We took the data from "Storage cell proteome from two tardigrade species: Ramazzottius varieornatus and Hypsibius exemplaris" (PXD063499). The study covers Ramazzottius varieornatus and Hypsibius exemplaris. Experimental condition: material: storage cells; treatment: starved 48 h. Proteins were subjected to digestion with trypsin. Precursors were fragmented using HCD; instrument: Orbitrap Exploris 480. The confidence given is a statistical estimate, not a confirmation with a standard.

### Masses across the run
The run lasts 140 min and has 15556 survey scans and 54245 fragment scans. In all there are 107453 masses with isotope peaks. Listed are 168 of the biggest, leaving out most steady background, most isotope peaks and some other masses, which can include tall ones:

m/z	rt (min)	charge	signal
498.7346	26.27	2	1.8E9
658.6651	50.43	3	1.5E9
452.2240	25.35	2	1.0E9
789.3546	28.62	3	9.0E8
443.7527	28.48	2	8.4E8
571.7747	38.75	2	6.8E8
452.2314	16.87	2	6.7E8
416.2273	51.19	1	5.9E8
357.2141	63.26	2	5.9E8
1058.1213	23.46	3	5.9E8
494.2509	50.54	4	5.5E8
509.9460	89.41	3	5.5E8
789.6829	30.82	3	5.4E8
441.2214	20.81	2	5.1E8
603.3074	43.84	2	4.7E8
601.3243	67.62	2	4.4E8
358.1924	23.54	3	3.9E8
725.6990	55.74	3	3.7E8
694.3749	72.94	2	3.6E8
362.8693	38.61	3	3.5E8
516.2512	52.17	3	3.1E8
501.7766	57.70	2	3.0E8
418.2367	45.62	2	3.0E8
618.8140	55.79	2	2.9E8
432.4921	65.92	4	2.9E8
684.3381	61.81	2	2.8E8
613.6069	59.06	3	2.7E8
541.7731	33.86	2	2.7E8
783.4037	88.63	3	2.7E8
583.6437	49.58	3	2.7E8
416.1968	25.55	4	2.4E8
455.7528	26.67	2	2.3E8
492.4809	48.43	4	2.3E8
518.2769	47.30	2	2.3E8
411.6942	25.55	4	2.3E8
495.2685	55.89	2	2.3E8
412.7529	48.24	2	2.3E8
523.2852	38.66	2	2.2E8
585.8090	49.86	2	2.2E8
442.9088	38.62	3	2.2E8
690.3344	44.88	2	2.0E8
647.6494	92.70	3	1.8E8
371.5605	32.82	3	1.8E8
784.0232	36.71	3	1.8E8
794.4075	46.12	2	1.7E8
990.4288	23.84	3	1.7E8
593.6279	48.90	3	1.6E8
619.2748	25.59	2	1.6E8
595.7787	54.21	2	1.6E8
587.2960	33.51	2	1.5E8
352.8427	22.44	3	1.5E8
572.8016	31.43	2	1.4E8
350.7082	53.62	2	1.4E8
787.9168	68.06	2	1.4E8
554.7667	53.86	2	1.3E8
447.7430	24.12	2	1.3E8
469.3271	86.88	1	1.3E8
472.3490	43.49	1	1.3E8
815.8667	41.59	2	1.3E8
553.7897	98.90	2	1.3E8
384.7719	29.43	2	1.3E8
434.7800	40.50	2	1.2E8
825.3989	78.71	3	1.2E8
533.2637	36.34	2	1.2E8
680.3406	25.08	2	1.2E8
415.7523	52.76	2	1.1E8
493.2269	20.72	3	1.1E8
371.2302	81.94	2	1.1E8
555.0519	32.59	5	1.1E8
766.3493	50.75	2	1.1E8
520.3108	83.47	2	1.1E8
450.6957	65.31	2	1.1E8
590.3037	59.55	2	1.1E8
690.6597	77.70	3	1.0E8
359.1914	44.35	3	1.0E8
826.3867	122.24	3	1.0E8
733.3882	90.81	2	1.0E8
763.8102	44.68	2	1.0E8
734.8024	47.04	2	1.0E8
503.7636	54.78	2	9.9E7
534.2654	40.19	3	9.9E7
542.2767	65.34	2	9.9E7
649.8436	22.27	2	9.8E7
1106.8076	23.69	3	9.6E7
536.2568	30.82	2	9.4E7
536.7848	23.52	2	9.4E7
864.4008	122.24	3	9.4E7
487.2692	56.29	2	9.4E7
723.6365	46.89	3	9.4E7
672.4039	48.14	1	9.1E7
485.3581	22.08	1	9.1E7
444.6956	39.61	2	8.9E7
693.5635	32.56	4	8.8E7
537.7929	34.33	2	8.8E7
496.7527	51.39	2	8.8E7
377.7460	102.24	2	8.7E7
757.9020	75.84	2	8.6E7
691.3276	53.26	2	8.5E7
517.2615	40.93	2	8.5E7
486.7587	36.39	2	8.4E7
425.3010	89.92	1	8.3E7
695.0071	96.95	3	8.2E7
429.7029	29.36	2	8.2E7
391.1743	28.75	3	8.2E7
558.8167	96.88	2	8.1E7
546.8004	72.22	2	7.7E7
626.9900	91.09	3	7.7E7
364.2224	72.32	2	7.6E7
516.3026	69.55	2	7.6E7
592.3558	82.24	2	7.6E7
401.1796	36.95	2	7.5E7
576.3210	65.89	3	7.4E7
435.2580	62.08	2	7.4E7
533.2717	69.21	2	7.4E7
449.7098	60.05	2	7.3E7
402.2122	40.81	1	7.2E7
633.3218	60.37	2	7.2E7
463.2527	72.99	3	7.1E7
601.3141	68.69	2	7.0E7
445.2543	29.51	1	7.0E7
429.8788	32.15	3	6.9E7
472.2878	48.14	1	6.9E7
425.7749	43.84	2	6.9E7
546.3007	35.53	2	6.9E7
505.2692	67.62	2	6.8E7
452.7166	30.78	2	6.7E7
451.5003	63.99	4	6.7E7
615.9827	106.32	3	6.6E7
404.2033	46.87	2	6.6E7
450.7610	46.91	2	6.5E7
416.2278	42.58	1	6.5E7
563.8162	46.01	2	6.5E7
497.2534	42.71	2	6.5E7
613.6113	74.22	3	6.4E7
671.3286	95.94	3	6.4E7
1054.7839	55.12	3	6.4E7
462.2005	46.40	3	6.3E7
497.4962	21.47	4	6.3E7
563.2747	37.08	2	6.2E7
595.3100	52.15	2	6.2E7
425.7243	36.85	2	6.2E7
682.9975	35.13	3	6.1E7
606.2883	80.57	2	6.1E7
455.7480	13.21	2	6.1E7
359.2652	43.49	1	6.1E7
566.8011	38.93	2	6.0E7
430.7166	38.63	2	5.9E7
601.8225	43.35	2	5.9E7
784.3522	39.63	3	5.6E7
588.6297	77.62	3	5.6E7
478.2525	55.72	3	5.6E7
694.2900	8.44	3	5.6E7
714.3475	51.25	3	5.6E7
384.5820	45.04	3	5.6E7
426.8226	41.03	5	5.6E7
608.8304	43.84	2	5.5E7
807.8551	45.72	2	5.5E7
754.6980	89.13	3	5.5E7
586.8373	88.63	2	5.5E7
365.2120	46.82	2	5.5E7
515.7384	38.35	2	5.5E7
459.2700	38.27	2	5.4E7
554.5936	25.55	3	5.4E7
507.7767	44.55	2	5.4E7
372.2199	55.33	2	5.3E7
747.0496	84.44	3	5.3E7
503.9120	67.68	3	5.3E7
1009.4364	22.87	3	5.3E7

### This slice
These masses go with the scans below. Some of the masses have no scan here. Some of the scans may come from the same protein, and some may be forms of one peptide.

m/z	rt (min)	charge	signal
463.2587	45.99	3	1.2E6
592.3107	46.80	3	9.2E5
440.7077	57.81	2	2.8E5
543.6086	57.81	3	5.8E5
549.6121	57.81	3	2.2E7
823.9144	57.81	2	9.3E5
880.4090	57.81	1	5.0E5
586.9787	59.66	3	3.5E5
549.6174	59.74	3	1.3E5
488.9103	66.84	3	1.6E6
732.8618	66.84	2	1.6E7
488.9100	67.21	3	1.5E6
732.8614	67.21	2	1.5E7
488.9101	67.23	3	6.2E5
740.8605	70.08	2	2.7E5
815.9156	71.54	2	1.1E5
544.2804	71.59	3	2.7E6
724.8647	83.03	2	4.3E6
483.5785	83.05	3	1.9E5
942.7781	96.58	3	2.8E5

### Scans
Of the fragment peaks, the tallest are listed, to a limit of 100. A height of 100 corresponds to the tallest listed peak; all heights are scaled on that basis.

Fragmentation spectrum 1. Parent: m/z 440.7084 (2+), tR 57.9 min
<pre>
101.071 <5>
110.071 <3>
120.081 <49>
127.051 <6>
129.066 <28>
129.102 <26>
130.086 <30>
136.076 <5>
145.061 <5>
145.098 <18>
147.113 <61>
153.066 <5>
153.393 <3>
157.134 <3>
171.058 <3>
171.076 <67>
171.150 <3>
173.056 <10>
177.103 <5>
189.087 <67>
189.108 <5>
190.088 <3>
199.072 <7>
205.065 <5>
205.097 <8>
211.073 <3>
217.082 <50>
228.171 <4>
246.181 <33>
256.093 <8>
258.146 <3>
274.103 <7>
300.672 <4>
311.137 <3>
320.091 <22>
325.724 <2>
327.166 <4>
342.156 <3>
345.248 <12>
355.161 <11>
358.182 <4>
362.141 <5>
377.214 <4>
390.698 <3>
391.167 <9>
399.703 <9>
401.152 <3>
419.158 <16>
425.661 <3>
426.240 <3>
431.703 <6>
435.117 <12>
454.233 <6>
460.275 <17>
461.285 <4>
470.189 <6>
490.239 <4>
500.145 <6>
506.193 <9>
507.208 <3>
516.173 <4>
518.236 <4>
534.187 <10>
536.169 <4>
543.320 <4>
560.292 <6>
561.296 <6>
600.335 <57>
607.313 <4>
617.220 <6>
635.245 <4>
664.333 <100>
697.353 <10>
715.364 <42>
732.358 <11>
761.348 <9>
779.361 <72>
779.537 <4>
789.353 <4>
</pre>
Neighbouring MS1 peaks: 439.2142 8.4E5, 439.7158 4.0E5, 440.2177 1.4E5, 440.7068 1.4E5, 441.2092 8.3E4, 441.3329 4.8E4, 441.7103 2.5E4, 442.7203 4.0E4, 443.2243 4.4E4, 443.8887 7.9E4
Putative peptide: TDGM[+15.9949]DVVK
Est. probability: 99%
Source protein: Peptidyl-prolyl cis-trans isomerase (RvY_17896-1, A0A1D1W9H5)
Fragment matches: y1-H2O (129.102) | y1-NH3 (130.086) | int DG-CO (145.061) | y1 (147.113) | int DG (173.056) | a2 (189.087) | a2 M+1 (190.088) | b2-H2O (199.072) | int GM[+15.9949] (205.065) | b2 (217.082) | y2-H2O (228.171) | y2 (246.181) | b3-H2O (256.093) | b3 (274.103) | int DGM[+15.9949] (320.091) | y3 (345.248) | int M[+15.9949]DV (362.141) | int GM[+15.9949]DV (419.158) | p-H2O²⁺ (431.703) | int DGM[+15.9949]D (435.117) | y4 (460.275) | b5 (536.169) | y6-CH4SO (600.335) | y5 (607.313) | b6-H2O (617.220) | y6 (664.333) | y7-CH4SO (715.364) | y7-H2O (761.348) | y7 (779.361)

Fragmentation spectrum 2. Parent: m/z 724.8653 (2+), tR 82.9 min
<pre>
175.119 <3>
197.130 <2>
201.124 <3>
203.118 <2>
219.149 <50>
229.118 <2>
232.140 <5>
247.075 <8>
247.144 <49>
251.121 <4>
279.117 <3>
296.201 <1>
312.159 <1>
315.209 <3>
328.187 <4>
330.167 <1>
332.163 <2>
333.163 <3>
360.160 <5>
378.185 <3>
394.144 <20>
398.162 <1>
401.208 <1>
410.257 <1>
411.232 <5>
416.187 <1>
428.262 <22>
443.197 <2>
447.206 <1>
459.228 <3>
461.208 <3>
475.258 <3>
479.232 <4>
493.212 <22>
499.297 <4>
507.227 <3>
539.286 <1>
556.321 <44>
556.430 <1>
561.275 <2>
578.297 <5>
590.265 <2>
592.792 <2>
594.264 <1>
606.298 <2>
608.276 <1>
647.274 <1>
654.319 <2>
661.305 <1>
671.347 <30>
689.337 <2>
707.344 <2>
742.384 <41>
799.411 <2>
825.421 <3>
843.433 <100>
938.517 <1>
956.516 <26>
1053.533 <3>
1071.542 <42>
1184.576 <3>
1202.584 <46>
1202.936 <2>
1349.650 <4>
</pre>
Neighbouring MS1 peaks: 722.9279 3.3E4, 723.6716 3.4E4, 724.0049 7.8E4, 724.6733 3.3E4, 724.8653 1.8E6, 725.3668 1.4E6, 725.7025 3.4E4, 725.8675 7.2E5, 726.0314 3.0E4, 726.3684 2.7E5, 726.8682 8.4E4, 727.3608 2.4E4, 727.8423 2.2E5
Putative peptide: VFMDITADGAPVGR
Est. probability: 99%
Source protein: Peptidyl-prolyl cis-trans isomerase (RvY_17896-1, A0A1D1W9H5)
Fragment matches: y1 (175.119) | int PV (197.130) | int DI-CO (201.124) | a2 (219.149) | int DI (229.118) | y2 (232.140) | int MD (247.075) | b2 (247.144) | int FM-CO (251.121) | int FM (279.117) | int DIT (330.167) | int MDI (360.160) | b3 (378.185) | int FMD (394.144) | y4-NH3 (411.232) | y4 (428.262) | int MDIT (461.208) | b4 (493.212) | y5 (499.297) | int FMDI (507.227) | y6 (556.321) | a5 (578.297) | y12-H2O²⁺ (592.792) | b5 (606.298) | y7-NH3 (654.319) | y7 (671.347) | b6-H2O (689.337) | b6 (707.344) | y8 (742.384) | y9-H2O (825.421) | y9 (843.433) | y10 (956.516) | y11-H2O (1053.533) | y11 (1071.542) | y12-H2O (1184.576) | y12 (1202.584) | y13 (1349.650)

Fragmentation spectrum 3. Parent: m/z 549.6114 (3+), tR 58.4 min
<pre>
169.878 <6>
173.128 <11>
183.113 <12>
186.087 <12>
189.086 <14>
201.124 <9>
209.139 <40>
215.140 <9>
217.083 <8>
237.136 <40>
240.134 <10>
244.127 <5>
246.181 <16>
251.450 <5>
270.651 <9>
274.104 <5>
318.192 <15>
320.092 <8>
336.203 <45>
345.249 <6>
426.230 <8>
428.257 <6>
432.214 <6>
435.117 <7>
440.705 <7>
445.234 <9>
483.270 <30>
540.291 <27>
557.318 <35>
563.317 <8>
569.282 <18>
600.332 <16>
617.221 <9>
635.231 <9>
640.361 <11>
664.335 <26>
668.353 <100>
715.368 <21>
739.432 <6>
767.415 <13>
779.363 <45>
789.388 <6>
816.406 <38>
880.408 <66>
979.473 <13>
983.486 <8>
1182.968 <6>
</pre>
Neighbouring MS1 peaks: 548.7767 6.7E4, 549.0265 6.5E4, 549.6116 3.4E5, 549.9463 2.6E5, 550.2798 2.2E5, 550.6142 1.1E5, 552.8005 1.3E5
Compared with scan 1, the neutral mass is about 766.41 Da heavier. The two peak together, so the shorter may have broken off the longer in the ion source. The peaks in common include that scan's y2, y3, y6 and y7. Shifted by that mass: that scan's b2 to 983.486 (b9 here).
Putative peptide: HVVFGQVTDGM[+15.9949]DVVK
Est. probability: 99%
Source protein: Peptidyl-prolyl cis-trans isomerase (RvY_17896-1, A0A1D1W9H5)
Fragment matches: y3²⁺ (173.128) | int VT-H2O (183.113) | int GQ (186.087) | int TD-CO (189.086) | int VT (201.124) | a2 (209.139) | int TD (217.083) | b2 (237.136) | y2 (246.181) | b5²⁺ (270.651) | int TDG (274.104) | b3-H2O (318.192) | int DGM[+15.9949] (320.092) | b3 (336.203) | y3 (345.249) | b8-NH3²⁺ (426.230) | int DGM[+15.9949]D (435.117) | y8²⁺ (440.705) | b4 (483.270) | b5 (540.291) | y6-CH4SO (600.332) | a6 (640.361) | y6 (664.335) | b6 (668.353) | b7 (767.415) | y7 (779.363) | y8-CH4SO (816.406) | y8 (880.408) | y9 (979.473) | b9 (983.486)

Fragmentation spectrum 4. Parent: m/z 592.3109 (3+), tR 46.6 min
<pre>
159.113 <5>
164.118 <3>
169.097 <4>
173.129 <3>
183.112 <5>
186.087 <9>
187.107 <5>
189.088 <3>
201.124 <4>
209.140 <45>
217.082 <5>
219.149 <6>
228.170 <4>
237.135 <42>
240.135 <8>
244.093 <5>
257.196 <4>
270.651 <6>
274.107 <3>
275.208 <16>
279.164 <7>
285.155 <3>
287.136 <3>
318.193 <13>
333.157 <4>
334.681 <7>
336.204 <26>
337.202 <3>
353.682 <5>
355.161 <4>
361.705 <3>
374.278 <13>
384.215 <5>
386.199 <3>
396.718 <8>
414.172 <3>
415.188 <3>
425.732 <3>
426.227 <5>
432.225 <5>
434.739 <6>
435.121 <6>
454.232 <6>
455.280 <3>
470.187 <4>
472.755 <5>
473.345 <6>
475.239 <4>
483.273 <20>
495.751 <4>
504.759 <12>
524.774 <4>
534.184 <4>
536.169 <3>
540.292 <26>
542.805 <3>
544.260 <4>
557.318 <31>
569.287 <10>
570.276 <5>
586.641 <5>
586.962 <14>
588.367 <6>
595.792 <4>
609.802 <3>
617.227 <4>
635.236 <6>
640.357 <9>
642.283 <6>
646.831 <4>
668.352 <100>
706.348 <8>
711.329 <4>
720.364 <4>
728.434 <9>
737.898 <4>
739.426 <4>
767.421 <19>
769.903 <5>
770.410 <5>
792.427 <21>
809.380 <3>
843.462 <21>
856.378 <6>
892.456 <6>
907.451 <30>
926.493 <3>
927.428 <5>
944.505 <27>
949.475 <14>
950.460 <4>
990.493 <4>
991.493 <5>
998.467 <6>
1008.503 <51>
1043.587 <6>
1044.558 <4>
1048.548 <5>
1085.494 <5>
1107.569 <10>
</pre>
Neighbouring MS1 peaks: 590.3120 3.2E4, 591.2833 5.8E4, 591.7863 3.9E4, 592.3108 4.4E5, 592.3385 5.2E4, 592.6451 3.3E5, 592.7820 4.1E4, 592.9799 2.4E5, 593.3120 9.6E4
Compared with scan 3, the neutral mass is about 128.10 Da heavier. Recurring here: that scan's b2, b3, b4, b5, b5²⁺, b6 and b7. Shifted by that mass: scan 3's y2 to 374.278 (y3 here), y3 to 473.345 (y4 here), y6 to 792.427 (y7 here), y7 to 907.451 (y8 here), y8 to 1008.503 (y9 here).
Putative peptide: HVVFGQVTDGM[+15.9949]DVVKK
Est. probability: 99%
Source protein: Peptidyl-prolyl cis-trans isomerase (RvY_17896-1, A0A1D1W9H5)
Fragment matches: int VT-CO (173.129) | int VT-H2O (183.112) | int GQ (186.087) | int TD-CO (189.088) | int VT (201.124) | a2 (209.140) | int TD (217.082) | int VK (228.170) | b2 (237.135) | y2-H2O (257.196) | b5²⁺ (270.651) | y2 (275.208) | int GQV (285.155) | b3-H2O (318.193) | int FGQ (333.157) | b6²⁺ (334.681) | b3 (336.204) | y3 (374.278) | b7²⁺ (384.215) | y7²⁺ (396.718) | b8-H2O²⁺ (425.732) | b8-NH3²⁺ (426.227) | int VFGQ (432.225) | b8²⁺ (434.739) | int DGM[+15.9949]D (435.121) | y8²⁺ (454.232) | a4 (455.280) | y9-CH4SO²⁺ (472.755) | y4 (473.345) | b4 (483.273) | y9-H2O²⁺ (495.751) | y9²⁺ (504.759) | b5 (540.292) | p-NH3³⁺ (586.641) | y5 (588.367) | y11-NH3²⁺ (609.802) | a6 (640.357) | y12²⁺ (646.831) | b6 (668.352) | y13²⁺ (720.364) | y7-CH4SO (728.434) | y14-CH4SO²⁺ (737.898) | a7 (739.426) | b7 (767.421) | y14²⁺ (769.903) | y14²⁺ M+1 (770.410) | y7 (792.427) | y8-CH4SO (843.462) | y8 (907.451) | y9-CH4SO (944.505) | y9-H2O (990.493) | y9-H2O M+1 (991.493) | y9 (1008.503) | y10 (1107.569)

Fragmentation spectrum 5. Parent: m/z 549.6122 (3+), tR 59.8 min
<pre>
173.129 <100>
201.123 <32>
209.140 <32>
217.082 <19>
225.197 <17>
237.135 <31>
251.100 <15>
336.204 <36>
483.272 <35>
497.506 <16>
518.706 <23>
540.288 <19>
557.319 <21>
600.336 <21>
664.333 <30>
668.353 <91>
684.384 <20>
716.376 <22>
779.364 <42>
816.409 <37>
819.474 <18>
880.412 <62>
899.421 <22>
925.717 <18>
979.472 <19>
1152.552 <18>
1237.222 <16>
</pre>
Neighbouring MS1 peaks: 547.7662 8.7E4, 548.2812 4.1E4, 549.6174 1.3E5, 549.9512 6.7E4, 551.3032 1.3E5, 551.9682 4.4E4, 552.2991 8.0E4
Same precursor as scan 3. The peaks in common include scan 3's b4, b5, b6, y3²⁺, y6, y7, y8 and y9.
Putative peptide: HVVFGQVTDGM[+15.9949]DVVK
Est. probability: 99%
Source protein: Peptidyl-prolyl cis-trans isomerase (RvY_17896-1, A0A1D1W9H5)
Fragment matches: y3²⁺ (173.129) | int VT (201.123) | a2 (209.140) | int TD (217.082) | b2 (237.135) | b3 (336.204) | b4 (483.272) | b5 (540.288) | y6-CH4SO (600.336) | y6 (664.333) | b6 (668.353) | y7 (779.364) | y8-CH4SO (816.409) | y8 (880.412) | y9 (979.472)

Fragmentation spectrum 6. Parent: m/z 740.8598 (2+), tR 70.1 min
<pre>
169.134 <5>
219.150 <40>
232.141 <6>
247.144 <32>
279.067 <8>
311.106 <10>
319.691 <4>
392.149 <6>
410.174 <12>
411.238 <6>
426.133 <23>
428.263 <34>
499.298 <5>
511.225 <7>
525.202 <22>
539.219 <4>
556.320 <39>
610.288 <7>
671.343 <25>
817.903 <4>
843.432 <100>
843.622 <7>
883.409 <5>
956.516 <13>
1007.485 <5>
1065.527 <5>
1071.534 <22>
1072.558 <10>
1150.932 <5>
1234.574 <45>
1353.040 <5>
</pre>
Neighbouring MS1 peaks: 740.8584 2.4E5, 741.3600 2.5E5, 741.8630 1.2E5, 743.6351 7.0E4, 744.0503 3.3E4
Against scan 2, this peptide measures about 31.99 Da heavier. Shared peaks include scan 2's y2, y4, y5, y6, y7, y9, y10 and y11. Moved by the same mass: that scan's b3 to 410.174, b4 to 525.202, y12 to 1234.574.
Putative peptide: VFM[+31.9898]DITADGAPVGR
Est. probability: 90%
Source protein: Peptidyl-prolyl cis-trans isomerase (RvY_17896-1, A0A1D1W9H5)
Fragment matches: a2 (219.150) | y2 (232.141) | b2 (247.144) | int M[+31.9898]D (279.067) | int FM[+31.9898] (311.106) | int M[+31.9898]DI (392.149) | b3 (410.174) | y4-NH3 (411.238) | int FM[+31.9898]D (426.133) | y4 (428.263) | y5 (499.298) | b4 (525.202) | int FM[+31.9898]DI (539.219) | y6 (556.320) | y7 (671.343) | y9 (843.432) | y10 (956.516) | y11 (1071.534) | y12 (1234.574)

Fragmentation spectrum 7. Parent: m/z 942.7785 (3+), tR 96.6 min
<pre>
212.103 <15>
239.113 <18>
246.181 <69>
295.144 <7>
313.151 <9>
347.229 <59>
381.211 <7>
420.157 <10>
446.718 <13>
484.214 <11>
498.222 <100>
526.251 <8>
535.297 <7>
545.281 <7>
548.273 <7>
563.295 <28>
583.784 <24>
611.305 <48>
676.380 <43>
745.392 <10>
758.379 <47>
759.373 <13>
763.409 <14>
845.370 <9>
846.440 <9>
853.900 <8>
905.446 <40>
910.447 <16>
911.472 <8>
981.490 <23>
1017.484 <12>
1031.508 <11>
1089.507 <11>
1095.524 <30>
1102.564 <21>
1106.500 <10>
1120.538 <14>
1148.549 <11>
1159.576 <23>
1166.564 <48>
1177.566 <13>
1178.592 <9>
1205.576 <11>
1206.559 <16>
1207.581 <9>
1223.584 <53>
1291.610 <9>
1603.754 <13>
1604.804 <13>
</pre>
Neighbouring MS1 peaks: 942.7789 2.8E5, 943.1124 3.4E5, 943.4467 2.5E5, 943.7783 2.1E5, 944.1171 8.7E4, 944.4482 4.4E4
Putative peptide: HTGPGILSM[+15.9949]ANAGPNTNGSQFFLC[+47.9847]TVK
Est. probability: 90%
Source protein: Peptidyl-prolyl cis-trans isomerase (RvY_17896-1, A0A1D1W9H5)
Fragment matches: int PN (212.103) | b2 (239.113) | y2 (246.181) | int FF (295.144) | int PNT (313.151) | y3 (347.229) | int SM[+15.9949]AN (420.157) | b9-H2O²⁺ (446.718) | int PNTNG (484.214) | y4 (498.222) | a6 (535.297) | b6-H2O (545.281) | b11²⁺ (548.273) | b6 (563.295) | b12²⁺ (583.784) | y5 (611.305) | b7 (676.380) | b8-H2O (745.392) | y6 (758.379) | b16-H2O²⁺ (759.373) | b8 (763.409) | b18²⁺ (853.900) | y7 (905.446) | b9 (910.447) | b10 (981.490) | b11 (1095.524) | b12-CH4SO (1102.564) | y9 (1120.538) | b12-H2O (1148.549) | b12 (1166.564) | y10 (1177.566) | b13-H2O (1205.576) | b13-NH3 (1206.559) | b13 (1223.584) | y11 (1291.610) | y14 (1603.754)

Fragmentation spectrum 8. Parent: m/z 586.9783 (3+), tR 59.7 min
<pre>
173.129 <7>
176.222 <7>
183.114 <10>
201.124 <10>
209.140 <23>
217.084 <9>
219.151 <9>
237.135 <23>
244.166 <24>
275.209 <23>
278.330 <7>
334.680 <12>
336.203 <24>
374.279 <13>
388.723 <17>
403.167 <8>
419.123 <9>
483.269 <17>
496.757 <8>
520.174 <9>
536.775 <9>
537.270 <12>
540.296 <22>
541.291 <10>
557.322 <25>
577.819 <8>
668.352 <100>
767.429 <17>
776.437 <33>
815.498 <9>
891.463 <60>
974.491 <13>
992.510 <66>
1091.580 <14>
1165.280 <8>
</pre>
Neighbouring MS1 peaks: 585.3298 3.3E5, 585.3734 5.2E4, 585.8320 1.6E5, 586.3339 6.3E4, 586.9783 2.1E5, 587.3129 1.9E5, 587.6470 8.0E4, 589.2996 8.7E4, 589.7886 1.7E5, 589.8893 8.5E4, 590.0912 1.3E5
Against scan 4, this peptide measures about 16.00 Da lighter. Recurring here: scan 4's b3, b4, b5, b6, b6²⁺, b7, y2 and y3. Moved by the same mass, divided by the ion's charge: that scan's y7 to 776.437, y7²⁺ to 388.723, y8 to 891.463, y9 to 992.510, y9²⁺ to 496.757.
Putative peptide: HVVFGQVTDGMDVVKK
Est. probability: 99%
Source protein: Peptidyl-prolyl cis-trans isomerase (RvY_17896-1, A0A1D1W9H5)
Fragment matches: int VT-CO (173.129) | int VT-H2O (183.114) | int VT (201.124) | a2 (209.140) | int TD (217.084) | b2 (237.135) | y2 (275.209) | b6²⁺ (334.680) | b3 (336.203) | y3 (374.279) | y7²⁺ (388.723) | int GMDV (403.167) | int DGMD (419.123) | b4 (483.269) | y9²⁺ (496.757) | b5 (540.296) | y15³⁺ (541.291) | b6 (668.352) | b7 (767.429) | y7 (776.437) | y8 (891.463) | y9-H2O (974.491) | y9 (992.510) | y10 (1091.580)

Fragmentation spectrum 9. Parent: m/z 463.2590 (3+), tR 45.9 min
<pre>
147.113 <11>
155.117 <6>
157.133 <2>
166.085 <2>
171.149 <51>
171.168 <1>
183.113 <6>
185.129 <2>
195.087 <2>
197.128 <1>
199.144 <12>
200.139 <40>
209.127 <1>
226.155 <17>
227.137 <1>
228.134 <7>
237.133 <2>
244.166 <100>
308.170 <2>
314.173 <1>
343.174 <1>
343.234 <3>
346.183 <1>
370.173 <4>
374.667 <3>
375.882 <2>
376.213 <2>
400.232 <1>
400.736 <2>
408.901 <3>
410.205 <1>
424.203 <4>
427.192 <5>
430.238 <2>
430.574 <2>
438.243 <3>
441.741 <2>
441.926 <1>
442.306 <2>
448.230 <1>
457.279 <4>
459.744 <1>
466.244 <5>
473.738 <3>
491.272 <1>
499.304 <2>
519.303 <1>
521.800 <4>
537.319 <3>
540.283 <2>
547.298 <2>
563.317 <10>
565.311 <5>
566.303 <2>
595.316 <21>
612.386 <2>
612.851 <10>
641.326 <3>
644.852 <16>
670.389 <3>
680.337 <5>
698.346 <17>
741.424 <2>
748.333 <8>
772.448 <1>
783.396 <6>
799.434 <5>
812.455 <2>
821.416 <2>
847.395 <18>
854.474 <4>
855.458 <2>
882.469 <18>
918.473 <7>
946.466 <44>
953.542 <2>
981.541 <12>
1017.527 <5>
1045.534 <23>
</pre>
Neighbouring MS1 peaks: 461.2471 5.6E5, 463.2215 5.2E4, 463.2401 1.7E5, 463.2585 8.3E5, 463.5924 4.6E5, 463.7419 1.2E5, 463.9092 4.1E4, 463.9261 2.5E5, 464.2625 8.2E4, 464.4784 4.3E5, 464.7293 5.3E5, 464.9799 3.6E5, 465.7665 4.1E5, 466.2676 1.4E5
Putative peptide: VVM[+15.9949]ELRSDVVPK
Est. probability: 99%
Source protein: Peptidyl-prolyl cis-trans isomerase (RvY_17896-1, A0A1D1W9H5)
Fragment matches: y1 (147.113) | a2 (171.149) | int VP (197.128) | b2 (199.144) | y2-H2O (226.155) | y2-NH3 (227.137) | y2 (244.166) | y6-NH3²⁺ (314.173) | y3 (343.234) | b3 (346.183) | y7²⁺ (400.736) | y11³⁺ (430.238) | y11³⁺ M+1 (430.574) | p-CH4SO³⁺ (441.926) | y4 (442.306) | y8²⁺ (457.279) | b8²⁺ (473.738) | y9²⁺ (521.800) | y10-CH4SO²⁺ (563.317) | y10²⁺ (595.316) | y11-CH4SO²⁺ (612.851) | y11²⁺ (644.852) | b8-CH4SO (882.469) | a8 (918.473) | b8 (946.466) | b9-CH4SO (981.541) | b9 (1045.534)

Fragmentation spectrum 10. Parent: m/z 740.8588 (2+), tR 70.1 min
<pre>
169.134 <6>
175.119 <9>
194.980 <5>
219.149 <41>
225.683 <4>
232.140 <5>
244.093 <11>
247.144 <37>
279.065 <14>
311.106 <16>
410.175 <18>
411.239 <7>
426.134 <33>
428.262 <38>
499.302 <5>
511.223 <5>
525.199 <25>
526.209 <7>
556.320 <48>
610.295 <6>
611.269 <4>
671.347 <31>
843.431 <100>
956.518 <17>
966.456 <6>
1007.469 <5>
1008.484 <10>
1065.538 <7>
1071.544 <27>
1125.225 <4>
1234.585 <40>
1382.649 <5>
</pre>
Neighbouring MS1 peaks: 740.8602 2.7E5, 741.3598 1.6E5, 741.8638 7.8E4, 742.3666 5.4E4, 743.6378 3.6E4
Same precursor as scan 6 and at about the same time. Shared peaks include that scan's y4, y5, y6, y7, y9, y10, y11 and y12.
Putative peptide: VFM[+31.9898]DITADGAPVGR
Est. probability: 90%
Source protein: Peptidyl-prolyl cis-trans isomerase (RvY_17896-1, A0A1D1W9H5)
Fragment matches: y1 (175.119) | a2 (219.149) | y2 (232.140) | int ADG (244.093) | b2 (247.144) | int M[+31.9898]D (279.065) | int FM[+31.9898] (311.106) | b3 (410.175) | y4-NH3 (411.239) | int FM[+31.9898]D (426.134) | y4 (428.262) | y5 (499.302) | b4 (525.199) | y6 (556.320) | y7 (671.347) | y9 (843.431) | y10 (956.518) | y11 (1071.544) | y12 (1234.585)

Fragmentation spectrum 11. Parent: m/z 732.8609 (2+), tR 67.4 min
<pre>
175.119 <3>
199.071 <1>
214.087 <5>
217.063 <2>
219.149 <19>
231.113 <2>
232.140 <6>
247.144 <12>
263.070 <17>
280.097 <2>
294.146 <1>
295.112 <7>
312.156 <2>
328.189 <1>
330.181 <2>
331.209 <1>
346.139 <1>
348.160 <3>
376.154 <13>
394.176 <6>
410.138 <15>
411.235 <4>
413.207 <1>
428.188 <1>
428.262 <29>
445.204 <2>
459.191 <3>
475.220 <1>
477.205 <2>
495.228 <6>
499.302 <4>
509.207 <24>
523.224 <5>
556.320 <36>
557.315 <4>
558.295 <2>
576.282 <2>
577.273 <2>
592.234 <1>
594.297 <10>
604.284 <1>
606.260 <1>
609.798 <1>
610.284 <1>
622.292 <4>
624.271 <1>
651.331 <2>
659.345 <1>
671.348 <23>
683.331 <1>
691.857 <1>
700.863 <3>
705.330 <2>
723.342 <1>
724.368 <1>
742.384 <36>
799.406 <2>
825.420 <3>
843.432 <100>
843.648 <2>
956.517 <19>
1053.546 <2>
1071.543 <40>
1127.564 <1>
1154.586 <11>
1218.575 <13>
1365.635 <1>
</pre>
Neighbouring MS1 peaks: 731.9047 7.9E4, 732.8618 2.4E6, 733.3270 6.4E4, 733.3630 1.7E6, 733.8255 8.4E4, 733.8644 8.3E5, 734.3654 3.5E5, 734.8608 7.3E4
Against scan 2, the neutral mass is about 15.99 Da heavier. Shared peaks include scan 2's y4, y5, y6, y7, y8, y9, y10 and y11. Moved by the same mass: that scan's b3 to 394.176, b4 to 509.207, b5 to 622.292, b6 to 723.342, y12 to 1218.575.
Putative peptide: VFM[+15.9949]DITADGAPVGR
Est. probability: 99%
Source protein: Peptidyl-prolyl cis-trans isomerase (RvY_17896-1, A0A1D1W9H5)
Fragment matches: y1 (175.119) | a2 (219.149) | y2 (232.140) | b2 (247.144) | int M[+15.9949]D (263.070) | int FM[+15.9949] (295.112) | b3-CH4SO (330.181) | y3 (331.209) | int M[+15.9949]DI (376.154) | b3 (394.176) | int FM[+15.9949]D (410.138) | y4-NH3 (411.235) | y4 (428.262) | int M[+15.9949]DIT (477.205) | y5 (499.302) | b4 (509.207) | int FM[+15.9949]DI (523.224) | y6 (556.320) | b5-CH4SO (558.295) | a5 (594.297) | b5-H2O (604.284) | y12²⁺ (609.798) | b5 (622.292) | y13-CH4SO²⁺ (651.331) | b6-CH4SO (659.345) | y7 (671.348) | y13²⁺ (683.331) | p-CH4SO²⁺ (700.863) | b6-H2O (705.330) | b6 (723.342) | y8-H2O (724.368) | y8 (742.384) | y9-H2O (825.420) | y9 (843.432) | y10 (956.517) | y11 (1071.543) | y12-CH4SO (1154.586) | y12 (1218.575) | y13 (1365.635)

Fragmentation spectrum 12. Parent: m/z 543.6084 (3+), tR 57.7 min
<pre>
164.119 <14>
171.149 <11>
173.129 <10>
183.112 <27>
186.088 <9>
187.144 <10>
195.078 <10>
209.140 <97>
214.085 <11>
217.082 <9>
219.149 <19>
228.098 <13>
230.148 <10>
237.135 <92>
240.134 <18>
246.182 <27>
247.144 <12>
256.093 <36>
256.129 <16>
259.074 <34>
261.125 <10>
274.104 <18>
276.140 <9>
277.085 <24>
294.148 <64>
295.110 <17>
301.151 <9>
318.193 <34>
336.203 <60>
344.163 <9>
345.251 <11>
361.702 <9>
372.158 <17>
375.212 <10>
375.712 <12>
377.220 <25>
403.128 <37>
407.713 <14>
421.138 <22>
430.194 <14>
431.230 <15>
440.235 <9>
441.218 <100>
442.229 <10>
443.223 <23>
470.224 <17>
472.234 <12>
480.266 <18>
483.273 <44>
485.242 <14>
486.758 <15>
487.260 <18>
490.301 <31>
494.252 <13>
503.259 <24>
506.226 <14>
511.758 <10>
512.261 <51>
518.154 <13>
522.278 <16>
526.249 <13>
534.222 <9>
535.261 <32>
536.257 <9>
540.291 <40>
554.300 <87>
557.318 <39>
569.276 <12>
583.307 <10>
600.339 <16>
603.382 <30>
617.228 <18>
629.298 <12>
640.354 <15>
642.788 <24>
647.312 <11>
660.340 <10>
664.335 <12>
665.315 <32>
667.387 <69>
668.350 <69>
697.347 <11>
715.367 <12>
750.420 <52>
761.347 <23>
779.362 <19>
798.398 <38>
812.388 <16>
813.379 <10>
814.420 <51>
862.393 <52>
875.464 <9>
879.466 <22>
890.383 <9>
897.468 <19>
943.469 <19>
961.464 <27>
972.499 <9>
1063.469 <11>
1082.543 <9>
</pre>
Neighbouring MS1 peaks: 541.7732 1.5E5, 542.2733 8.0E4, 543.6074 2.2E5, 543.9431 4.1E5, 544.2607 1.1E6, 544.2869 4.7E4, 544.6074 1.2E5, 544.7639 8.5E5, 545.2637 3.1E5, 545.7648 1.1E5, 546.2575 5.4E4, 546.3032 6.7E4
Relative to scan 3, this peptide measures about 18.01 Da lighter. Shared peaks include that scan's b4, b5, b6, y2, y3, y3²⁺, y6 and y7. Moved by the same mass: that scan's y8 to 862.393, y9 to 961.464.
Putative peptide: HVVFGQVT[-18.0106]DGM[+15.9949]DVVK
Est. probability: 85%
Not ruled out: HVVFGQVTD[-18.0106]GM[+15.9949]DVVK 5%
Source protein: Peptidyl-prolyl cis-trans isomerase (RvY_17896-1, A0A1D1W9H5)
Fragment matches for the first candidate: y3²⁺ (173.129) | a2 (209.140) | b2 (237.135) | y2 (246.182) | int T[-18.0106]DG (256.093) | b3-H2O (318.193) | b3 (336.203) | y3 (345.251) | b7-H2O²⁺ (375.212) | int T[-18.0106]DGM[+15.9949] (403.128) | y9-H2O²⁺ (472.234) | b4 (483.273) | b10²⁺ (511.758) | b5-H2O (522.278) | y10-H2O²⁺ (536.257) | b5 (540.291) | y6-CH4SO (600.339) | a6 (640.354) | b12²⁺ (642.788) | y12²⁺ (647.312) | y6 (664.335) | b6 (668.350) | y7-CH4SO (715.367) | y7-H2O (761.347) | y7 (779.362) | y8-CH4SO (798.398) | y8 (862.393) | y9-CH4SO (897.468) | y9 (961.464) | y11-CH4SO (1082.543)

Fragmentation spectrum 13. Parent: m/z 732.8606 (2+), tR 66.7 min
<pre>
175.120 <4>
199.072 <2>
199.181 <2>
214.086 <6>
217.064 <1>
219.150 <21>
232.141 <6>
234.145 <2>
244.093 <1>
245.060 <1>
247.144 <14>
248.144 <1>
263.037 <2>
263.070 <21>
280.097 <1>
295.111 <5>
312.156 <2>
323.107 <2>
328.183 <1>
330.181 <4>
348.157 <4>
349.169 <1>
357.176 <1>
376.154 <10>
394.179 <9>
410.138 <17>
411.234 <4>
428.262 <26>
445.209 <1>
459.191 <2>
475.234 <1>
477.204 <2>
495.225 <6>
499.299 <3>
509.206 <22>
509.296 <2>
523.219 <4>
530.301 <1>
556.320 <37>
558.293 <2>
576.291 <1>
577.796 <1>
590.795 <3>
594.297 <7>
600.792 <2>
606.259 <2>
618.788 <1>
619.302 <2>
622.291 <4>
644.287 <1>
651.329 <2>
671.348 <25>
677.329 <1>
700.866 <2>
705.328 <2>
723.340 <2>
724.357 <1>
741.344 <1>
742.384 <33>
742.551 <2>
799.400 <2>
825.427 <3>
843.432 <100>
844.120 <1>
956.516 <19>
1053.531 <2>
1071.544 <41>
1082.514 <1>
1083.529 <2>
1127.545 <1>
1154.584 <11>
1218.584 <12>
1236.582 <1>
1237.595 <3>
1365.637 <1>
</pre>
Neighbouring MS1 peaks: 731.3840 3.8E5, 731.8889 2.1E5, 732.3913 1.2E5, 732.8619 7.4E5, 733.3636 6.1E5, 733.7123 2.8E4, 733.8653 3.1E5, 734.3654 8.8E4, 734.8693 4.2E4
The same precursor as scan 11. Shared peaks include that scan's y6, y7, y8, y9, y10, y11, y12 and y13.
Putative peptide: VFM[+15.9949]DITADGAPVGR
Est. probability: 99%
Source protein: Peptidyl-prolyl cis-trans isomerase (RvY_17896-1, A0A1D1W9H5)
Fragment matches: y1 (175.120) | a2 (219.150) | y2 (232.141) | int ADG (244.093) | b2 (247.144) | int M[+15.9949]D (263.070) | int FM[+15.9949] (295.111) | b3-CH4SO (330.181) | int M[+15.9949]DI (376.154) | b3 (394.179) | int FM[+15.9949]D (410.138) | y4-NH3 (411.234) | y4 (428.262) | b4-CH4SO (445.209) | int M[+15.9949]DIT (477.204) | y5 (499.299) | b4 (509.206) | int FM[+15.9949]DI (523.219) | y6 (556.320) | b5-CH4SO (558.293) | a5 (594.297) | y12-H2O²⁺ (600.792) | b5 (622.291) | y7 (671.348) | p-CH4SO²⁺ (700.866) | b6-H2O (705.328) | b6 (723.340) | y8 (742.384) | y9-H2O (825.427) | y9 (843.432) | y10 (956.516) | y11-H2O (1053.531) | y11 (1071.544) | y12-CH4SO (1154.584) | y12 (1218.584) | y13 (1365.637)

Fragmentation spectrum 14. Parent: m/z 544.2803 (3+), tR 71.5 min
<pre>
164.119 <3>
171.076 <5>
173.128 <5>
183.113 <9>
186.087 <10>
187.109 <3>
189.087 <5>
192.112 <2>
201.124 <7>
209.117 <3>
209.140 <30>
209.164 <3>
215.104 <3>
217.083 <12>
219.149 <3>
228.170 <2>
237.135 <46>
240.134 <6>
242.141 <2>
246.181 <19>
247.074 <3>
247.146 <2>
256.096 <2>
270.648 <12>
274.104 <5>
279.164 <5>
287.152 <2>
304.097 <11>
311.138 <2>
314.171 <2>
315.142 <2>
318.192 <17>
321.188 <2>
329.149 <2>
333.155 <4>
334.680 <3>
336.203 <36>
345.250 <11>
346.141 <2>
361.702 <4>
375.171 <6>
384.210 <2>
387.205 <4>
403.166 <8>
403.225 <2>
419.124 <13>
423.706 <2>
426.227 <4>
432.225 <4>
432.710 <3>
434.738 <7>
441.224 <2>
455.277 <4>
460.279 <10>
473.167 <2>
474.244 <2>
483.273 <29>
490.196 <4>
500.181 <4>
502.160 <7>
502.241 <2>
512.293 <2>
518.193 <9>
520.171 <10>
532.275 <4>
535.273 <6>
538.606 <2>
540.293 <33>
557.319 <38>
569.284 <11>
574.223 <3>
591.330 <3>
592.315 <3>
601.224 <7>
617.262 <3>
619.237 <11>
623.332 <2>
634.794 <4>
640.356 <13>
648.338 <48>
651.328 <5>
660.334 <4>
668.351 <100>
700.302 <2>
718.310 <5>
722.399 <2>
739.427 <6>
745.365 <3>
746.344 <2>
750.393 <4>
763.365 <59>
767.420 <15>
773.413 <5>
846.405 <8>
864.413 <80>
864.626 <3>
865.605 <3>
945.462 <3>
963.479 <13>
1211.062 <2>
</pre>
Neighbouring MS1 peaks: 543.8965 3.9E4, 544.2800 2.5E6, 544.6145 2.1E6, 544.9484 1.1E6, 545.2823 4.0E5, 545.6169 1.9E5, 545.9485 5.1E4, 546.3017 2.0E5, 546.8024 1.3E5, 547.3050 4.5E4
Against scan 3, this peptide measures about 15.99 Da lighter. The peaks in common include scan 3's b4, b5, b5²⁺, b6, b7, y2, y3 and y3²⁺. Shifted by that mass, divided by the ion's charge: scan 3's y6 to 648.338, y7 to 763.365, y8 to 864.413, y8²⁺ to 432.710, y9 to 963.479.
Putative peptide: HVVFGQVTDGMDVVK
Est. probability: 99%
Source protein: Peptidyl-prolyl cis-trans isomerase (RvY_17896-1, A0A1D1W9H5)
Fragment matches: y3²⁺ (173.128) | int VT-H2O (183.113) | int GQ (186.087) | int DV-CO (187.109) | int TD-CO (189.087) | int VT (201.124) | a2 (209.140) | int DV (215.104) | int TD (217.083) | int VF-CO (219.149) | y2-H2O (228.170) | b2 (237.135) | b4²⁺ (242.141) | y2 (246.181) | int MD (247.074) | int VF (247.146) | b5²⁺ (270.648) | int TDG (274.104) | int DGM (304.097) | int DVV (314.171) | b3-H2O (318.192) | int FGQ (333.155) | b6²⁺ (334.680) | b3 (336.203) | y3 (345.250) | int MDV (346.141) | b7²⁺ (384.210) | int GMDV (403.166) | int DGMD (419.124) | y8-H2O²⁺ (423.706) | b8-NH3²⁺ (426.227) | int VFGQ (432.225) | y8²⁺ (432.710) | b8²⁺ (434.738) | a4 (455.277) | y4 (460.279) | b4 (483.273) | p-NH3³⁺ (538.606) | b5 (540.293) | b12-H2O²⁺ (634.794) | a6 (640.356) | y6 (648.338) | b6-NH3 (651.328) | b6 (668.351) | a7 (739.427) | y7-NH3 (746.344) | b7-NH3 (750.393) | y7 (763.365) | b7 (767.420) | y8-H2O (846.405) | y8 (864.413) | y9-H2O (945.462) | y9 (963.479)

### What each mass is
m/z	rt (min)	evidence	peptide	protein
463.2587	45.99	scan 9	VVM[+15.9949]ELRSDVVPK	Peptidyl-prolyl cis-trans isomerase (A0A1D1W9H5)
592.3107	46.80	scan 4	HVVFGQVTDGM[+15.9949]DVVKK	Peptidyl-prolyl cis-trans isomerase (A0A1D1W9H5)
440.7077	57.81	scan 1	TDGM[+15.9949]DVVK	Peptidyl-prolyl cis-trans isomerase (A0A1D1W9H5)
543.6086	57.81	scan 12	HVVFGQVT[-18.0106]DGM[+15.9949]DVVK (site uncertain)	Peptidyl-prolyl cis-trans isomerase (A0A1D1W9H5)
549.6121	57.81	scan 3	HVVFGQVTDGM[+15.9949]DVVK	Peptidyl-prolyl cis-trans isomerase (A0A1D1W9H5)
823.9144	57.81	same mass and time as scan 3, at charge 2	HVVFGQVTDGM[+15.9949]DVVK	Peptidyl-prolyl cis-trans isomerase (A0A1D1W9H5)
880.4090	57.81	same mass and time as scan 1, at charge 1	TDGM[+15.9949]DVVK	Peptidyl-prolyl cis-trans isomerase (A0A1D1W9H5)
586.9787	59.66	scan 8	HVVFGQVTDGMDVVKK	Peptidyl-prolyl cis-trans isomerase (A0A1D1W9H5)
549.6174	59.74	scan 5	HVVFGQVTDGM[+15.9949]DVVK	Peptidyl-prolyl cis-trans isomerase (A0A1D1W9H5)
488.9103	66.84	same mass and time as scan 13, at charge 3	VFM[+15.9949]DITADGAPVGR	Peptidyl-prolyl cis-trans isomerase (A0A1D1W9H5)
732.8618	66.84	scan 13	VFM[+15.9949]DITADGAPVGR	Peptidyl-prolyl cis-trans isomerase (A0A1D1W9H5)
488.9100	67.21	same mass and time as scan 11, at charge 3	VFM[+15.9949]DITADGAPVGR	Peptidyl-prolyl cis-trans isomerase (A0A1D1W9H5)
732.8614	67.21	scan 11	VFM[+15.9949]DITADGAPVGR	Peptidyl-prolyl cis-trans isomerase (A0A1D1W9H5)
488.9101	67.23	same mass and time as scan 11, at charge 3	VFM[+15.9949]DITADGAPVGR	Peptidyl-prolyl cis-trans isomerase (A0A1D1W9H5)
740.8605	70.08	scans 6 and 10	VFM[+31.9898]DITADGAPVGR	Peptidyl-prolyl cis-trans isomerase (A0A1D1W9H5)
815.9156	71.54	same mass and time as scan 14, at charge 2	HVVFGQVTDGMDVVK	Peptidyl-prolyl cis-trans isomerase (A0A1D1W9H5)
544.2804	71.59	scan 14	HVVFGQVTDGMDVVK	Peptidyl-prolyl cis-trans isomerase (A0A1D1W9H5)
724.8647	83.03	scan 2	VFMDITADGAPVGR	Peptidyl-prolyl cis-trans isomerase (A0A1D1W9H5)
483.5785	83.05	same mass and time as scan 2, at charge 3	VFMDITADGAPVGR	Peptidyl-prolyl cis-trans isomerase (A0A1D1W9H5)
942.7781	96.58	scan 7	HTGPGILSM[+15.9949]ANAGPNTNGSQFFLC[+47.9847]TVK	Peptidyl-prolyl cis-trans isomerase (A0A1D1W9H5)

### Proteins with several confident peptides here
- Scans 1, 2, 3, 4, 5, 6, 7, 8, 9, 10, 11, 12, 13 and 14: 6 peptides of Peptidyl-prolyl cis-trans isomerase (RvY_17896-1, A0A1D1W9H5). These scans cover residues 7-32, 93-119 and 127-142 of its 165 residues.